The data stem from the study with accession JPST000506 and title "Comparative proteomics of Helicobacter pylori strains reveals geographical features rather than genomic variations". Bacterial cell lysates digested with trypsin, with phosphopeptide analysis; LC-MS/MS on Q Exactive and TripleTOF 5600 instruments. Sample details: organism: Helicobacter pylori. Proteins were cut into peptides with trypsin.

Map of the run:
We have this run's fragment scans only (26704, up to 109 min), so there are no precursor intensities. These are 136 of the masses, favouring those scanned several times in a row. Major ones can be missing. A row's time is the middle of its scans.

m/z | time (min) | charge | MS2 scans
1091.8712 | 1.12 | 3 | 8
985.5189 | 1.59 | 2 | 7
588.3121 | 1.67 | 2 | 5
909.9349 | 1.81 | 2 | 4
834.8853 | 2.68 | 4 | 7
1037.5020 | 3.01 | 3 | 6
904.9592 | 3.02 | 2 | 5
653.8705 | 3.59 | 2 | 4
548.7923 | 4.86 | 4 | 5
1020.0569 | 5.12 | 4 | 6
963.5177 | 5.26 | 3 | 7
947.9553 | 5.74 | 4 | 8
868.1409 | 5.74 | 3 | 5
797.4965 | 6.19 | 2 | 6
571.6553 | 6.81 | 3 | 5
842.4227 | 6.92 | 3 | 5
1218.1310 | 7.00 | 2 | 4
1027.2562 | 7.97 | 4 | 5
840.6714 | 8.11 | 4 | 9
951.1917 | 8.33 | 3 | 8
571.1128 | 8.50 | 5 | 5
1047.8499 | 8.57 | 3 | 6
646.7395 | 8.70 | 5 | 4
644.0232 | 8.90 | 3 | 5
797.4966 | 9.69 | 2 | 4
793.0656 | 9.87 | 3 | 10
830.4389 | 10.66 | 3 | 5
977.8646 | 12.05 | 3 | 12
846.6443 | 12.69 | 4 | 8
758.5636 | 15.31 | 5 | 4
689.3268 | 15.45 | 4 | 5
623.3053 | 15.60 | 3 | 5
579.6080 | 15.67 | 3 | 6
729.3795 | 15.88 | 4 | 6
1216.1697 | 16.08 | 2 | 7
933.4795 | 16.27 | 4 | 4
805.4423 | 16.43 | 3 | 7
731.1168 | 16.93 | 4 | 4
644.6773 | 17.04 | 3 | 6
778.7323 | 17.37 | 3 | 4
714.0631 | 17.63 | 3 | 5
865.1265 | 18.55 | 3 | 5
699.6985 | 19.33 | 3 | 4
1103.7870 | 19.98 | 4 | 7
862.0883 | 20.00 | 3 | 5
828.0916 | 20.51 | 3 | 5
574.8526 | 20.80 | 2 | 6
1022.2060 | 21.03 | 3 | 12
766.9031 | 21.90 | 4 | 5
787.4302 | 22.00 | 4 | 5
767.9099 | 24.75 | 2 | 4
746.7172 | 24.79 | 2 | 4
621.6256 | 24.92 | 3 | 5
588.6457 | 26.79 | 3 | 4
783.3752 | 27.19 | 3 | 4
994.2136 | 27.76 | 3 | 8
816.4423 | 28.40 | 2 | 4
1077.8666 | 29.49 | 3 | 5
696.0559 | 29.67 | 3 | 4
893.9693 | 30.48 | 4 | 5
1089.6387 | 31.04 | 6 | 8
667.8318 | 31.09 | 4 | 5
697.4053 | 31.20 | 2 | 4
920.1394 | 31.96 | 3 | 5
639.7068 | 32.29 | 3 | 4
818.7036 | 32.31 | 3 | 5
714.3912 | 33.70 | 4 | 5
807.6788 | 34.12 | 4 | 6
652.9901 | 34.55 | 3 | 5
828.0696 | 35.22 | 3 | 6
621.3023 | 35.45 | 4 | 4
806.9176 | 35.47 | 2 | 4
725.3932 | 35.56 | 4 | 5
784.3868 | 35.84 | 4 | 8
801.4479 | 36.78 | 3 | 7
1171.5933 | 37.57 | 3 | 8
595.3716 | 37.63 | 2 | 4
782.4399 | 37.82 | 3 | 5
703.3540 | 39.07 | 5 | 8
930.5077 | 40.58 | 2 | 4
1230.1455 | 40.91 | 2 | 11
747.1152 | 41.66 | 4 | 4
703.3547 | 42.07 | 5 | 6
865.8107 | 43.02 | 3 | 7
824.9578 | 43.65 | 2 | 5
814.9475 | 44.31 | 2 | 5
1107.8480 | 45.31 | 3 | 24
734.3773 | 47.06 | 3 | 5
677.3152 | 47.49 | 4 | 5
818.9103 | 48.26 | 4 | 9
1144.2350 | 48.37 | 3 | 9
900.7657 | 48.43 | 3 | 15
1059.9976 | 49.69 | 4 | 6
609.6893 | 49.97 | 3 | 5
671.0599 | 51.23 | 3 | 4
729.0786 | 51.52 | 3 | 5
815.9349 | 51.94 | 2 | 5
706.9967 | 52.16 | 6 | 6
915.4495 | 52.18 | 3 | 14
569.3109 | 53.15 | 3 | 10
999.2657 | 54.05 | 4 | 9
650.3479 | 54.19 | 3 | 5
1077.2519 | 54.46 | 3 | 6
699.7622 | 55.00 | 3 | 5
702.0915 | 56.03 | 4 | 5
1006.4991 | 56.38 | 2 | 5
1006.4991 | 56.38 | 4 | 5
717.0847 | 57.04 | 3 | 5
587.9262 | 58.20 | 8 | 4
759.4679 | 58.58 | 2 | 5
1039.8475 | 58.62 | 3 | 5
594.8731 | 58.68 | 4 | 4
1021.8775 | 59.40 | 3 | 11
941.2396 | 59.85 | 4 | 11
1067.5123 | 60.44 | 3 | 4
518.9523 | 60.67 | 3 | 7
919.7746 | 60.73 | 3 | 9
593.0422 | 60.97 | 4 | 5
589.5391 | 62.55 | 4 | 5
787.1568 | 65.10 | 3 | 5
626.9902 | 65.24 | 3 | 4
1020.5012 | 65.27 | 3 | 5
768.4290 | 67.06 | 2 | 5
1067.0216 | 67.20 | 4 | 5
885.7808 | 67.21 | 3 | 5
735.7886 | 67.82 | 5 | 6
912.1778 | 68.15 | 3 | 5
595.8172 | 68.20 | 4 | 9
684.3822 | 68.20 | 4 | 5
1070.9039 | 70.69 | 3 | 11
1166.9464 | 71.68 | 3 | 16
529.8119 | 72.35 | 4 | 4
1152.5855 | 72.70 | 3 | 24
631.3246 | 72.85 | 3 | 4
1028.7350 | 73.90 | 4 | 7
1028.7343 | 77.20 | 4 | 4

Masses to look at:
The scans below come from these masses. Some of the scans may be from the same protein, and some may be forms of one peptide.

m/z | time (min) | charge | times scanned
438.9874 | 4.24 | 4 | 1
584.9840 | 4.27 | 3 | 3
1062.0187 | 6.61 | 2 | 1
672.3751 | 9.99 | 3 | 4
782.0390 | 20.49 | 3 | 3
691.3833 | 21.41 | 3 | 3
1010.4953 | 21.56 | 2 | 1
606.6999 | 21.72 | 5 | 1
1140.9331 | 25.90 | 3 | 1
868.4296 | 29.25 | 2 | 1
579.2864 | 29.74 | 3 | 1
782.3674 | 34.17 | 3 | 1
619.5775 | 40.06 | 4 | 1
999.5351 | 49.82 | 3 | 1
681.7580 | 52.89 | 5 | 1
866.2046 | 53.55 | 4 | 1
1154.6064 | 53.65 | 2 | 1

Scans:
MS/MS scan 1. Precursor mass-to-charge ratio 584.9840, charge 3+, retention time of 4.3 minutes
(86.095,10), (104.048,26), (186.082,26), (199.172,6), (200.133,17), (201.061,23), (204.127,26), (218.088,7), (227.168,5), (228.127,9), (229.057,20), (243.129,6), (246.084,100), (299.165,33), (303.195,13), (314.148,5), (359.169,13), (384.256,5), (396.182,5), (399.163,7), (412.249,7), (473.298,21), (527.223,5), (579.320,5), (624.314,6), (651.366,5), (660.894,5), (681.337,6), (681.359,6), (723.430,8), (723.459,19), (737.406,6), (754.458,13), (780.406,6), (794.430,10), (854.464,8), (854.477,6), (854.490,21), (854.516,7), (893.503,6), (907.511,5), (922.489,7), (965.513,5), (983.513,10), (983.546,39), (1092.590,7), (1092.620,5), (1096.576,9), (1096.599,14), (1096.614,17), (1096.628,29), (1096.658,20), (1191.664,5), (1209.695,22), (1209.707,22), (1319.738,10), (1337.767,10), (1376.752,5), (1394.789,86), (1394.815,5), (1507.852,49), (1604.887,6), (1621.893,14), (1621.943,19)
Peak identities:
723.459,y7
854.490,y8 +M
983.546,y9 +E
1096.614,y10 +L
1209.707,y11 +I
1337.767,y12 +Q
1394.789,y13 +G
1507.852,y14 +I
1621.893,y15 +N
359.169,b3 +MNI
200.133,y4-NH3²⁺
965.513,y9-H2O
1319.738,y12-H2O
1376.752,y13-H2O
1604.887,y15-NH3
399.163,b4-NH3
527.223,b5-NH3
579.320,prec-NH3³⁺
86.095,immonium L/I
Proposed sequence: MNIGQILEMHLGLVGK [99%]
Source protein: Bifunctional DNA-directed RNA polymerase subunit beta-beta' (rpoBC, O25806)

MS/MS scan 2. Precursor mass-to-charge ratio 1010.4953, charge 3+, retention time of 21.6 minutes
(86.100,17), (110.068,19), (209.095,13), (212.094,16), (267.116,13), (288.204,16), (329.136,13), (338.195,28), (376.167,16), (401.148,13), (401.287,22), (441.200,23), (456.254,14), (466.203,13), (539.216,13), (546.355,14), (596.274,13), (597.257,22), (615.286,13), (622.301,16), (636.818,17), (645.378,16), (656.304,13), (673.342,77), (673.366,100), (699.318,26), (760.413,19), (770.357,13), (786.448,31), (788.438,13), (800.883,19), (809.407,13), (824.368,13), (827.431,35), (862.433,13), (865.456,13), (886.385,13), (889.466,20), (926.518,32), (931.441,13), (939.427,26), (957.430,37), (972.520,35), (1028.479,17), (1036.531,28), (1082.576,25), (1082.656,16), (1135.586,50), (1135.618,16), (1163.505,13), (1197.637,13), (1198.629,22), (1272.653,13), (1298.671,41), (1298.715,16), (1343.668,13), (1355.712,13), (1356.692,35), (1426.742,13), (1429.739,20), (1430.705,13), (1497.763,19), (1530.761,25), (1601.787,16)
Peak identities:
288.204,y2 +LR
401.287,y3 +I
827.431,y7
926.518,y8 +V
1082.576,y10 +GV
1197.637,y11 +D
1298.671,y12 +T
645.378,b6
760.413,b7 +D
1135.586,b10 +EFV
1272.653,b11 +H
636.818,b11²⁺
1343.668,b12 +A
800.883,b15²⁺ +GEA
939.427,y18-NH3²⁺
Proposed sequence: (pyro)-QILVHADEFVHAGEAMTDGVVSSHDILR [90%]
Source protein: a variant or close relative of Bifunctional DNA-directed RNA polymerase subunit beta-beta' (rpoBC, O25806)

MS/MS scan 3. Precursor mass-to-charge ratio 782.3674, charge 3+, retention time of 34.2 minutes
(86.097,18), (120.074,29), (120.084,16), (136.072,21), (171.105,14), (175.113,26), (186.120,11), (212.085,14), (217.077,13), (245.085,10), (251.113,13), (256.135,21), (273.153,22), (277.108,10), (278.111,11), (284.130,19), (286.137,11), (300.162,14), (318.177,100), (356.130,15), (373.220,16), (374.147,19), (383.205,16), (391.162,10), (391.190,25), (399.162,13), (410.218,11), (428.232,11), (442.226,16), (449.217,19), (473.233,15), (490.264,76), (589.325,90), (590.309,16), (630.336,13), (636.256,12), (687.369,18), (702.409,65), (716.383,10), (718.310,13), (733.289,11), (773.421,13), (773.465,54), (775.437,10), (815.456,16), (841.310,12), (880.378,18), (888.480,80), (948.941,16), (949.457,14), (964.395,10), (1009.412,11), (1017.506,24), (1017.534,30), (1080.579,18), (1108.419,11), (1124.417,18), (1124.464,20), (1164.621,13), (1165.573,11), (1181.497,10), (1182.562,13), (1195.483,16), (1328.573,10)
Peak identities:
391.190,y3 +SER
490.264,y4 +V
589.325,y5 +V
702.409,y6 +I
773.465,y7 +A
888.480,y8 +D
1017.534,y9 +E
948.941,y16²⁺
318.177,b3 +VAF
449.217,b4 +M
1181.497,b10
1328.573,b11 +F
473.233,y4-NH3
278.111,YN internal
399.162,PWN(deam) internal
733.289,PWN(deam)GYN internal
86.097,immonium L/I
120.084,immonium F
136.072,immonium Y
Proposed sequence: VAFMPWN(deam)GYNFEDAIVVSER [80%]; alternatively VAFMPWNGYN(deam)FEDAIVVSER [10%]
Too few site-determining ions to place the modification firmly.
Source protein: a variant or close relative of Bifunctional DNA-directed RNA polymerase subunit beta-beta' (rpoBC, O25806)

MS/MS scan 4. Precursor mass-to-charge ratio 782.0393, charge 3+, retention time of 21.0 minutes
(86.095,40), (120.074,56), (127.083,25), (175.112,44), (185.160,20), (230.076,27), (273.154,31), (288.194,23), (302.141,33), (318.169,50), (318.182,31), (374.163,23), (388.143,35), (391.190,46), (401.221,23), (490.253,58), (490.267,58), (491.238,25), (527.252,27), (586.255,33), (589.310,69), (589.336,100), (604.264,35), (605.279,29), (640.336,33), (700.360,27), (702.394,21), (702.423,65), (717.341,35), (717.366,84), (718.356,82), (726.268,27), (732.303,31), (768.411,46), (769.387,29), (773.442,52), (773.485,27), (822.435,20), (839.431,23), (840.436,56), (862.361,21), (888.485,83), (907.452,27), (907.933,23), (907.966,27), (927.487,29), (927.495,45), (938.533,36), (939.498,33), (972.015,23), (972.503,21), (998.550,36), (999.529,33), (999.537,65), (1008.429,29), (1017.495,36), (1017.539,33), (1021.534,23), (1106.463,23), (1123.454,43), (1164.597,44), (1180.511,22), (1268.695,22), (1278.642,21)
Peak identities:
391.190,y3 +SER
490.267,y4 +V
589.336,y5 +V
702.423,y6 +I
773.442,y7 +A
888.485,y8 +D
1017.539,y9 +E
1164.597,y10 +F
1278.642,y11 +N
318.182,b3 +VAF
1180.511,b10
374.163,y3-NH3
999.529,y9-H2O
86.095,immonium L/I
Proposed sequence: VAFMPWNGYNFEDAIVVSER [99%]
Source protein: a variant or close relative of Bifunctional DNA-directed RNA polymerase subunit beta-beta' (rpoBC, O25806)

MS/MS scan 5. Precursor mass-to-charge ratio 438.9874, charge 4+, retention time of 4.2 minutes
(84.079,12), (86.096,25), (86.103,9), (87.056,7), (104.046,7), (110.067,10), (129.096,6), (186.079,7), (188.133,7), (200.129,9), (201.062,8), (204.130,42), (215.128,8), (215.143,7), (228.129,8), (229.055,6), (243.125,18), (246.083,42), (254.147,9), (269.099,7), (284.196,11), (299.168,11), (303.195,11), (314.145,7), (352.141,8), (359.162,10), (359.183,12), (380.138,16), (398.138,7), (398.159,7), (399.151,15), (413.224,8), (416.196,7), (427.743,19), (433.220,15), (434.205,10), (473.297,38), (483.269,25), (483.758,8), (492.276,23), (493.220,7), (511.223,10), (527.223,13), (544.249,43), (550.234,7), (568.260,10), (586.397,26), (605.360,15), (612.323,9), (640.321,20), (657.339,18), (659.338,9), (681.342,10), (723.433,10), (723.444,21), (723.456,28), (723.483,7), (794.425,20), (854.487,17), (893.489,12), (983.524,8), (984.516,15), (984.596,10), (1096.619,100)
The same neutral mass as scan 1, at another charge and at about the same time. Shared peaks include scan 1's y7, y8, y9 and y10.
Peak identities:
204.130,y2 +GK
586.397,y6
723.456,y7 +H
854.487,y8 +M
427.743,y8²⁺
983.524,y9 +E
492.276,y9²⁺
1096.619,y10 +L
605.360,y11²⁺ +I
416.196,b4
544.249,b5 +Q
657.339,b6 +I
483.269,y9-H2O²⁺
483.758,y9-NH3²⁺
527.223,b5-NH3
640.321,b6-NH3
284.196,LGL internal
86.096,immonium L/I
87.056,immonium N
Proposed sequence: MNIGQILEMHLGLVGK [99%]
Source protein: Bifunctional DNA-directed RNA polymerase subunit beta-beta' (rpoBC, O25806)

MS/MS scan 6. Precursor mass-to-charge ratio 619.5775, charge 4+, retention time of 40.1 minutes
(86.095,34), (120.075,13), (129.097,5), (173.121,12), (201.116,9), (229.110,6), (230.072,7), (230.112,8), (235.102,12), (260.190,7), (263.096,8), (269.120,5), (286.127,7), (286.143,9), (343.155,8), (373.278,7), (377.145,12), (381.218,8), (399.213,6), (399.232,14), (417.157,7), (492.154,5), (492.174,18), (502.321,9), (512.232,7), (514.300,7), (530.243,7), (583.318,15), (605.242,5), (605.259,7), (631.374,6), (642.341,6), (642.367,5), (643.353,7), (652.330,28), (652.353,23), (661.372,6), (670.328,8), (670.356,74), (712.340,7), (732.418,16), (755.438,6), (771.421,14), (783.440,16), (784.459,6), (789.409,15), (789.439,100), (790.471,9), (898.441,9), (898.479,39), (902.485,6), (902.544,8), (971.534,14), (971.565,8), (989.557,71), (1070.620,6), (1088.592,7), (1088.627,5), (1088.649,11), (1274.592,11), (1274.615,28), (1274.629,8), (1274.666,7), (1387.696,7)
Peak identities:
373.278,y3 +LIK
502.321,y4 +E
631.374,y5 +E
732.418,y6 +T
789.439,y7 +G
989.557,y9 +SI
1088.627,y10 +V
399.232,b3 +ERL
583.318,b5 +PS
670.356,b6 +S
783.440,b7 +I
898.479,b8 +D
1274.592,b11 +FND
1387.696,b12 +L
771.421,y7-H2O
971.534,y9-H2O
1070.620,y10-H2O
269.120,b2-NH3
381.218,b3-H2O
652.330,b6-H2O
377.145,DFN internal
492.174,DFND internal
86.095,immonium L/I
Proposed sequence: ERLPSSIDFNDLVSIGTEELIK [98%]
Source protein: RNA polymerase sigma factor FliA (C2842_05320, A0A2J9KID2)

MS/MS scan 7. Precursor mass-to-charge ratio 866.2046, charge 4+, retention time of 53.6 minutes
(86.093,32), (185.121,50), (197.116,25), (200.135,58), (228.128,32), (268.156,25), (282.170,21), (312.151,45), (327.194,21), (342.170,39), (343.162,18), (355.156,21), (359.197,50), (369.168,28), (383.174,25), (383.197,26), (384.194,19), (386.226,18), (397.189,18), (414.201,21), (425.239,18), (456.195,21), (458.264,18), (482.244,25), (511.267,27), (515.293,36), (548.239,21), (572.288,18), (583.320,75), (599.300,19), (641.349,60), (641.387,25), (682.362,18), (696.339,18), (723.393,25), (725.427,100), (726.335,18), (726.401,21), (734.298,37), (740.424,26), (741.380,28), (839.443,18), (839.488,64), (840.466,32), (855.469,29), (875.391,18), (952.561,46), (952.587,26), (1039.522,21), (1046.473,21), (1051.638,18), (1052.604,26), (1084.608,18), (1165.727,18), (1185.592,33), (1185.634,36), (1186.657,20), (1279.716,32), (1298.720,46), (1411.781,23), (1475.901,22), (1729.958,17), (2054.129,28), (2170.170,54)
Peak identities:
359.197,y3 +PSR
458.264,y4 +V
515.293,y5 +G
725.427,y7 +PL
839.488,y8 +N
952.561,y9 +L
1051.638,y10 +V
1279.716,y12 +DI
327.194,b3 +(cam)-GIV
641.349,b6 +SNI
740.424,b7 +V
342.170,y3-NH3
723.393,b7-NH3
200.135,a2
312.151,PVD internal
425.239,PVDI internal
86.093,immonium L/I
Proposed sequence: (cam)-GIVSNIVPVADMPYTADGEPVDIVLNPLGVPSR [35%]
Source protein: Bifunctional DNA-directed RNA polymerase subunit beta-beta' (rpoBC, O25806), if the peptide is right

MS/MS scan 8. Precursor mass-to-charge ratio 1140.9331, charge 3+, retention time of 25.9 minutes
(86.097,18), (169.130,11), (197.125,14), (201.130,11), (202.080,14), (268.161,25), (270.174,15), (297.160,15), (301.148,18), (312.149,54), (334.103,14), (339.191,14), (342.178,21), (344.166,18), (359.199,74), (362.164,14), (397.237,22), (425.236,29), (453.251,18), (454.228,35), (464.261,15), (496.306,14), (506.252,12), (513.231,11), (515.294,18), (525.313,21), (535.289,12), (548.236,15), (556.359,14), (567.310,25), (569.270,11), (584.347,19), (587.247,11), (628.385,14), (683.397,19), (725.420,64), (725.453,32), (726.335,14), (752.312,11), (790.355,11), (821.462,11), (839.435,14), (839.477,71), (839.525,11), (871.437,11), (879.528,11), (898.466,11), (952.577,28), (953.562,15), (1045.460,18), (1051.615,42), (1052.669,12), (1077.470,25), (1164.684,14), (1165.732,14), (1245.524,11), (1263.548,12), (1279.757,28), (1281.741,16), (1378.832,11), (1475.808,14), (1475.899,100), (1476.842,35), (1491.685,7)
Peak identities:
359.199,y3 +PSR
515.294,y5 +GV
628.385,y6 +L
725.420,y7 +P
839.477,y8 +N
1051.615,y10 +VL
1279.757,y12 +DI
1378.832,y13 +V
584.347,b6
683.397,b7 +V
879.528,b9 +PV
342.178,y3-NH3
821.462,y8-H2O
453.251,b5-H2O
454.228,b5-NH3
567.310,b6-NH3
425.236,PVDI internal
548.236,PYTAD internal
86.097,immonium L/I
Proposed sequence: GIVSNIVPVADM(ox)PYTADGEPVDIVLNPLGVPSR [90%]
Source protein: Bifunctional DNA-directed RNA polymerase subunit beta-beta' (rpoBC, O25806)

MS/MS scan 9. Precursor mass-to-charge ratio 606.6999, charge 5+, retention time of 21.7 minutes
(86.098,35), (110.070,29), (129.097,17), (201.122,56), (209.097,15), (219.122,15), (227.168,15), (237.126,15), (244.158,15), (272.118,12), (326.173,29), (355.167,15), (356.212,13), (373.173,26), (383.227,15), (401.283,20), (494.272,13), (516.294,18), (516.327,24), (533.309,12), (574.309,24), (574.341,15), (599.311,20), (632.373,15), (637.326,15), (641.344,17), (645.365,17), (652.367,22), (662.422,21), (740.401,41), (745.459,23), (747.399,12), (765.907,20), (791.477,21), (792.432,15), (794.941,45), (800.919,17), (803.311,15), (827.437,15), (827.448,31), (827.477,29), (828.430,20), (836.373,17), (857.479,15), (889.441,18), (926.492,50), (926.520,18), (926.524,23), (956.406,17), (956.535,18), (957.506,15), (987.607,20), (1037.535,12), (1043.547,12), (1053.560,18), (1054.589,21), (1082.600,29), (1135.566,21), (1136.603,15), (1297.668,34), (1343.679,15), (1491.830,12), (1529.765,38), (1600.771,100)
Same neutral mass as scan 2, in a different charge state and at about the same time. Shared peaks include scan 2's b6, b10, b12, y3, y7 and y10.
Peak identities:
401.283,y3 +ILR
740.401,y6 +SHD
827.437,y7 +S
926.492,y8 +V
1082.600,y10 +GV
599.311,y11²⁺ +D
574.341,b5
645.365,b6 +A
889.441,b8 +DE
1135.566,b10 +FV
1343.679,b12 +HA
1529.765,b14 +GE
1600.771,b15 +A
373.173,TDGV internal
86.098,immonium L/I
110.070,immonium H
Proposed sequence: (pyro)-QILVHADEFVHAGEAMTDGVVSSHDILR [90%]
Source protein: a variant or close relative of Bifunctional DNA-directed RNA polymerase subunit beta-beta' (rpoBC, O25806)

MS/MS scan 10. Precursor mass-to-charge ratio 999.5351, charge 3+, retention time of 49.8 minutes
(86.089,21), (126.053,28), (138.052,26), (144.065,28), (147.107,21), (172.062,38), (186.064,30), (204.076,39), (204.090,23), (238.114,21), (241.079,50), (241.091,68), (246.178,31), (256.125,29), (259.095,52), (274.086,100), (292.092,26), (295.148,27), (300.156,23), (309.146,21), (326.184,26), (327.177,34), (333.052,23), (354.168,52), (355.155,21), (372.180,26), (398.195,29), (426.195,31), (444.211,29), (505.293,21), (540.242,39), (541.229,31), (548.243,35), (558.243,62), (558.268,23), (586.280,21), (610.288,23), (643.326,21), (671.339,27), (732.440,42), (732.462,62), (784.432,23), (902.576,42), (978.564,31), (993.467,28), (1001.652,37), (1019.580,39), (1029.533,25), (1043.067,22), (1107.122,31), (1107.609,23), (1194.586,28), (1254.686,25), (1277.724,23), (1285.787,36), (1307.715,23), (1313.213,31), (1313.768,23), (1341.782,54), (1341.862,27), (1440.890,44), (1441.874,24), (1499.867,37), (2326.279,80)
Peak identities: nothing assigned
Proposed sequence: unassigned

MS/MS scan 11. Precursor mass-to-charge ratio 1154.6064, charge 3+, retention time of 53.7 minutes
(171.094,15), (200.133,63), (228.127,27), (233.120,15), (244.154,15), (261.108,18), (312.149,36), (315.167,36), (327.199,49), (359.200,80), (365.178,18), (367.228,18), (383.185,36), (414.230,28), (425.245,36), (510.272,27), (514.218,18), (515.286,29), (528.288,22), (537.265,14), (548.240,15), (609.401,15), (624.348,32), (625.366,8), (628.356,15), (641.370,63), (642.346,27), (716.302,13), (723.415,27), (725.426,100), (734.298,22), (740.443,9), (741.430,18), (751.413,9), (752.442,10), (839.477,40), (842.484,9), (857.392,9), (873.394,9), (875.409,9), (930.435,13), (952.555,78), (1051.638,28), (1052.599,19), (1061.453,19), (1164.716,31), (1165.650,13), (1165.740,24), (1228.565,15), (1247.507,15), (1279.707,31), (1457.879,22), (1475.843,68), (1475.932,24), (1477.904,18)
Peak identities:
359.200,y3 +PSR
515.286,y5 +GV
725.426,y7 +PL
839.477,y8 +N
952.555,y9 +L
1051.638,y10 +V
1164.716,y11 +I
1475.843,y14 +PVD
327.199,b3 +(cam)-GIV
414.230,b4 +S
641.370,b6 +NI
740.443,b7 +V
510.272,b5-H2O
723.415,b7-NH3
315.167,SNI internal
Proposed sequence: (cam)-GIVSNIVPVADMPYTADGEPVDIVLNPLGVPSR [40%]
Source protein: Bifunctional DNA-directed RNA polymerase subunit beta-beta' (rpoBC, O25806), if the peptide is right

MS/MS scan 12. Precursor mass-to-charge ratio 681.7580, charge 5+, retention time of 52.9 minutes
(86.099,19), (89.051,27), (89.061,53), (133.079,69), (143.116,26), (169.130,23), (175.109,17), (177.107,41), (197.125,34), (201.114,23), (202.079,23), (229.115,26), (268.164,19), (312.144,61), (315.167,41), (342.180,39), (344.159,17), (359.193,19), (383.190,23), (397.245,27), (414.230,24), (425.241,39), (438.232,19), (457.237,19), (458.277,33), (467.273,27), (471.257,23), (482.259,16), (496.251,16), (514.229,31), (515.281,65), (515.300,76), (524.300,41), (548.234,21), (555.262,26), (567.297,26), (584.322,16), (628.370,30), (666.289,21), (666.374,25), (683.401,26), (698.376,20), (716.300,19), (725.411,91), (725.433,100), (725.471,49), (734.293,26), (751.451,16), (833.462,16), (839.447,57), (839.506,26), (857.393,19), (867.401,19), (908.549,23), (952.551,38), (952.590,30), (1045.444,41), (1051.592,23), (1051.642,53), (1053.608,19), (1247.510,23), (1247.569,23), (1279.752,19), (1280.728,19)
Against scan 8, the neutral mass is about 16.02 Da lighter. The peaks in common include scan 8's b7, y5, y6, y7 and y12.
Peak identities:
458.277,y4
515.300,y5 +G
628.370,y6 +L
725.433,y7 +P
952.551,y9 +LN
1051.642,y10 +V
1279.752,y12 +DI
471.257,b5
683.401,b7 +IV
342.180,y3-NH3
666.374,b7-NH3
143.116,a2
268.164,PVA internal
315.167,SNI internal
425.241,PVDI internal
548.234,PYTAD internal
86.099,immonium L/I
Proposed sequence: GIVSNIVPVADMPYTADGEPVDIVLNPLGVPSR [90%]
Source protein: Bifunctional DNA-directed RNA polymerase subunit beta-beta' (rpoBC, O25806)

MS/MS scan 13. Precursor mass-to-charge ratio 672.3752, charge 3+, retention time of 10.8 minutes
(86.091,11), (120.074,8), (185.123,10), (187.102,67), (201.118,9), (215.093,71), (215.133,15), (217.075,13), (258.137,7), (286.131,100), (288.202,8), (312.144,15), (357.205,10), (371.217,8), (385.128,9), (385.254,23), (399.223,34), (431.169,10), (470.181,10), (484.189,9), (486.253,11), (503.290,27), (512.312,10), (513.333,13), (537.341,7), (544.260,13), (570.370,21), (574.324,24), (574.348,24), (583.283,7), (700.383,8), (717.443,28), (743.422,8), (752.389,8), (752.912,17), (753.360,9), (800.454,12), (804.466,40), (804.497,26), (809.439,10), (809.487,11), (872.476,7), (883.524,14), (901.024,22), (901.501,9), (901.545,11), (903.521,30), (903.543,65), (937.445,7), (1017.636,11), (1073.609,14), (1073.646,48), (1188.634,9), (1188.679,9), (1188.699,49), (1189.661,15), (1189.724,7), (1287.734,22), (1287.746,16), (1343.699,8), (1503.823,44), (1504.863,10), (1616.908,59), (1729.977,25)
Peak identities:
288.202,y2 +IR
385.254,y3 +P
570.370,y5 +GK
717.443,y6 +F
804.466,y7 +S
903.543,y8 +V
1073.646,y10 +GI
1188.679,y11 +D
1287.746,y12 +V
1503.823,y14 +SE
1616.908,y15 +L
1729.977,y16 +I
901.024,y17²⁺ +A
399.223,b4
512.312,b5 +L
700.383,y13-NH3²⁺
800.454,y15-NH3²⁺
809.439,b8-H2O
Proposed sequence: DVAILSEVDGIVSFGKPIR [99%]
Source protein: Bifunctional DNA-directed RNA polymerase subunit beta-beta' (rpoBC, O25806)

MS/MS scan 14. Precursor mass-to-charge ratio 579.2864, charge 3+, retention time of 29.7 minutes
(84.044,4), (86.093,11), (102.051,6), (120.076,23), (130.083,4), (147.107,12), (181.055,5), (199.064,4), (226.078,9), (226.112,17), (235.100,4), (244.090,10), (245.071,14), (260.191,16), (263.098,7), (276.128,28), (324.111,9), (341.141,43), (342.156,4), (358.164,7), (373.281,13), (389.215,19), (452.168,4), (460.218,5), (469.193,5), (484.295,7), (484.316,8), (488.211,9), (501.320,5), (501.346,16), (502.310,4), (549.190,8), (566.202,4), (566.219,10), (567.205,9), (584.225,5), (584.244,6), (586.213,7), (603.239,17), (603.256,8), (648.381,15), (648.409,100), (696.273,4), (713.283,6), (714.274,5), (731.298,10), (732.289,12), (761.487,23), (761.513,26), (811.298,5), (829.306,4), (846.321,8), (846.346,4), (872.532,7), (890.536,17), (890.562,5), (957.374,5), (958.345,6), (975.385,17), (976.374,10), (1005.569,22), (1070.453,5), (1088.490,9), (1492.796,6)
Peak identities:
373.281,y3 +ILK
501.346,y4 +Q
648.409,y5 +F
761.487,y6 +L
890.536,y7 +E
1005.569,y8 +D
1492.796,y12
244.090,b2 +EN
341.141,b3 +P
584.225,b5 +QD
731.298,b6 +F
846.321,b7 +D
975.385,b8 +E
484.316,y4-NH3
872.532,y7-H2O
226.078,b2-H2O
566.219,b5-H2O
567.205,b5-NH3
713.283,b6-H2O
714.274,b6-NH3
829.306,b7-NH3
957.374,b8-H2O
958.345,b8-NH3
1070.453,b9-H2O
358.164,DEL internal
488.211,PQDF internal
603.239,PQDFD internal
84.044,immonium E-H2O
Proposed sequence: ENPQDFDELFQILK [99%]
Source protein: Uncharacterized protein (HG562_03295, A0AAE7P6L3)

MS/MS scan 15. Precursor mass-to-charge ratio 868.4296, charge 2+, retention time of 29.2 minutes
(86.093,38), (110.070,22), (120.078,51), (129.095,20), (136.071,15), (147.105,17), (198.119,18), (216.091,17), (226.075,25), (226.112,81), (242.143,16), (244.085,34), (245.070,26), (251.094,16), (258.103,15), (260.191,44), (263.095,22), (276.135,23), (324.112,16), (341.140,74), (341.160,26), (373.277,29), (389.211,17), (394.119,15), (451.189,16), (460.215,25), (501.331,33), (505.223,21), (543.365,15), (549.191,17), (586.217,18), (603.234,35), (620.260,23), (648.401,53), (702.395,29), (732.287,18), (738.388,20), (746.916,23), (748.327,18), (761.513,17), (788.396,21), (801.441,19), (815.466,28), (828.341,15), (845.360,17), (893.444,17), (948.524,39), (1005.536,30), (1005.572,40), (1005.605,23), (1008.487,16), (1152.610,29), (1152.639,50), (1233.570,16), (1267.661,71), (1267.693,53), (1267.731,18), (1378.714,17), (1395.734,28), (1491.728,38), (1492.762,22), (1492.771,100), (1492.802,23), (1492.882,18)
The same neutral mass as scan 14, in a different charge state and at about the same time. Shared peaks include scan 14's b3, y3, y5, y8 and y12.
Peak identities:
373.277,y3 +ILK
501.331,y4 +Q
648.401,y5 +F
1005.572,y8 +DEL
1152.639,y9 +F
1267.661,y10 +D
1395.734,y11 +Q
1492.771,y12 +P
341.140,b3 +ENP
1378.714,y11-NH3
738.388,y12-NH3²⁺
451.189,b4-H2O
732.287,PQDFDE internal
Proposed sequence: ENPQDFDELFQILK [98%]
Source protein: Uncharacterized protein (HG562_03295, A0AAE7P6L3)

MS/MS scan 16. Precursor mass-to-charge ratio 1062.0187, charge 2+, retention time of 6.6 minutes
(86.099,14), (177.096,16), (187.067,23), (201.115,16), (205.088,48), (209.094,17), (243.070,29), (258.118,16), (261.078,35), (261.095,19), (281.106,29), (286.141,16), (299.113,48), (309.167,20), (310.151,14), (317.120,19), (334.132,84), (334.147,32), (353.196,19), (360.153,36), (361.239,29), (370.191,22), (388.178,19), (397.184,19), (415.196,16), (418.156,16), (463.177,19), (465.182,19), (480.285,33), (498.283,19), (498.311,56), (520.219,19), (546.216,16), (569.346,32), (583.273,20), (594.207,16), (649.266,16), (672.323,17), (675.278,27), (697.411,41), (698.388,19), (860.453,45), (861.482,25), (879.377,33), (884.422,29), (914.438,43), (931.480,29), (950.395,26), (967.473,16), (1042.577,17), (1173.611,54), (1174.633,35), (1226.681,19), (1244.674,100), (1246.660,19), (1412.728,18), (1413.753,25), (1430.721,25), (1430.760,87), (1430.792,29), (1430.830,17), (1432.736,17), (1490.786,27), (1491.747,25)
Peak identities:
361.239,y3 +TLK
498.311,y4 +H
569.346,y5 +A
697.411,y7 +GA
860.453,y8 +Y
1173.611,y11 +LEA
1244.674,y12 +A
1430.760,y13 +W
334.147,b3 +FGE
465.182,b4 +M
879.377,b7 +EVW
950.395,b8 +A
480.285,y4-H2O
1226.681,y12-H2O
1412.728,y13-H2O
1413.753,y13-NH3
675.278,b6-H2O
310.151,AHT internal
86.099,immonium L/I
Proposed sequence: FGEMEVWALEAYGAAHTLK [99%]
Source protein: Bifunctional DNA-directed RNA polymerase subunit beta-beta' (rpoBC, O25806)

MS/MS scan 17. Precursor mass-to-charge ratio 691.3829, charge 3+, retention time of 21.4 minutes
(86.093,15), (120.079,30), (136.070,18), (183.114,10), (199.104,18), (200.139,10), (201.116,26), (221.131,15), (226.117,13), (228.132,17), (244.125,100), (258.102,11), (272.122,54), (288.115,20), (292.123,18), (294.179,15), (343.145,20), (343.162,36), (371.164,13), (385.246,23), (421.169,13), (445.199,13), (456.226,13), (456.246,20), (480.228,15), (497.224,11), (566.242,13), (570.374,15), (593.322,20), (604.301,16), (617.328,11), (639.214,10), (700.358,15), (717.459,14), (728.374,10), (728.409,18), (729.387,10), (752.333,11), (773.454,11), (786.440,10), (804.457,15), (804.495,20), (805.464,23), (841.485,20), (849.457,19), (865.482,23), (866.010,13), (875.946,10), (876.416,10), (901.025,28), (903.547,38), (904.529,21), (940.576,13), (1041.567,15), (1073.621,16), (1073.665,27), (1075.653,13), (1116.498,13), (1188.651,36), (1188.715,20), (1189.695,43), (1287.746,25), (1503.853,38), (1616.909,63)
Relative to scan 13, this peptide measures about 57.02 Da heavier. Shared peaks include that scan's y5, y7, y8, y10, y12, y15 and y17²⁺. Shifted by that mass: that scan's b4 to 456.246.
Peak identities:
570.374,y5
804.457,y7 +SF
903.547,y8 +V
1073.665,y10 +GI
1188.651,y11 +D
1287.746,y12 +V
1616.909,y15 +LSE
865.482,y16²⁺ +I
901.025,y17²⁺ +A
272.122,b2 +(cam)-DV
343.162,b3 +A
456.246,b4 +I
244.125,a2
385.246,AILS internal
120.079,immonium F
Proposed sequence: (cam)-DVAILSEVDGIVSFGKPIR [50%]; alternatively D(cam)VAILSEVDGIVSFGKPIR [20%]
Too few site-determining ions to place the modification firmly.
Source protein: Bifunctional DNA-directed RNA polymerase subunit beta-beta' (rpoBC, O25806), if the peptide is right

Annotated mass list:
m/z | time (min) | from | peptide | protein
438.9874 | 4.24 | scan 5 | MNIGQILEMHLGLVGK | rpoBC
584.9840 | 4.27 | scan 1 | MNIGQILEMHLGLVGK | rpoBC
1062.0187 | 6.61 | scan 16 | FGEMEVWALEAYGAAHTLK | rpoBC
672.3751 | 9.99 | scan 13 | DVAILSEVDGIVSFGKPIR | rpoBC
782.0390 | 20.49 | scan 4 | VAFMPWNGYNFEDAIVVSER | a variant or close relative of rpoBC
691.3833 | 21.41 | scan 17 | (cam)-DVAILSEVDGIVSFGKPIR (uncertain) | rpoBC, if the peptide is right
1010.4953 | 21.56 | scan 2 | (pyro)-QILVHADEFVHAGEAMTDGVVSSHDILR | a variant or close relative of rpoBC
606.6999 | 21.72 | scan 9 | (pyro)-QILVHADEFVHAGEAMTDGVVSSHDILR | a variant or close relative of rpoBC
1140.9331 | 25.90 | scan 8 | GIVSNIVPVADM(ox)PYTADGEPVDIVLNPLGVPSR | rpoBC
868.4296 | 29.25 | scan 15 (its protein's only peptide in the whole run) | ENPQDFDELFQILK | Uncharacterized protein (A0AAE7P6L3) (rests on one peptide)
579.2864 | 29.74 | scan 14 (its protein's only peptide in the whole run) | ENPQDFDELFQILK | Uncharacterized protein (A0AAE7P6L3) (rests on one peptide)
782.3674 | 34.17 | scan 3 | VAFMPWN(deam)GYNFEDAIVVSER (site uncertain) | a variant or close relative of rpoBC
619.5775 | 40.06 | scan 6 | ERLPSSIDFNDLVSIGTEELIK | RNA polymerase sigma factor FliA (A0A2J9KID2)
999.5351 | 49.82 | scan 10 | unassigned | -
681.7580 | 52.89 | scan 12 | GIVSNIVPVADMPYTADGEPVDIVLNPLGVPSR | rpoBC
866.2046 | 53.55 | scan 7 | (cam)-GIVSNIVPVADMPYTADGEPVDIVLNPLGVPSR (only a guess) | rpoBC, if the peptide is right
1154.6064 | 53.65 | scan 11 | (cam)-GIVSNIVPVADMPYTADGEPVDIVLNPLGVPSR (only a guess) | rpoBC, if the peptide is right

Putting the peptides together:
- Scans 1, 2, 3, 4, 5, 8, 9, 12, 13 and 16: 6 peptides of Bifunctional DNA-directed RNA polymerase subunit beta-beta' (rpoBC, O25806) or of its close relatives. Scans 7, 11 and 17 may belong here too.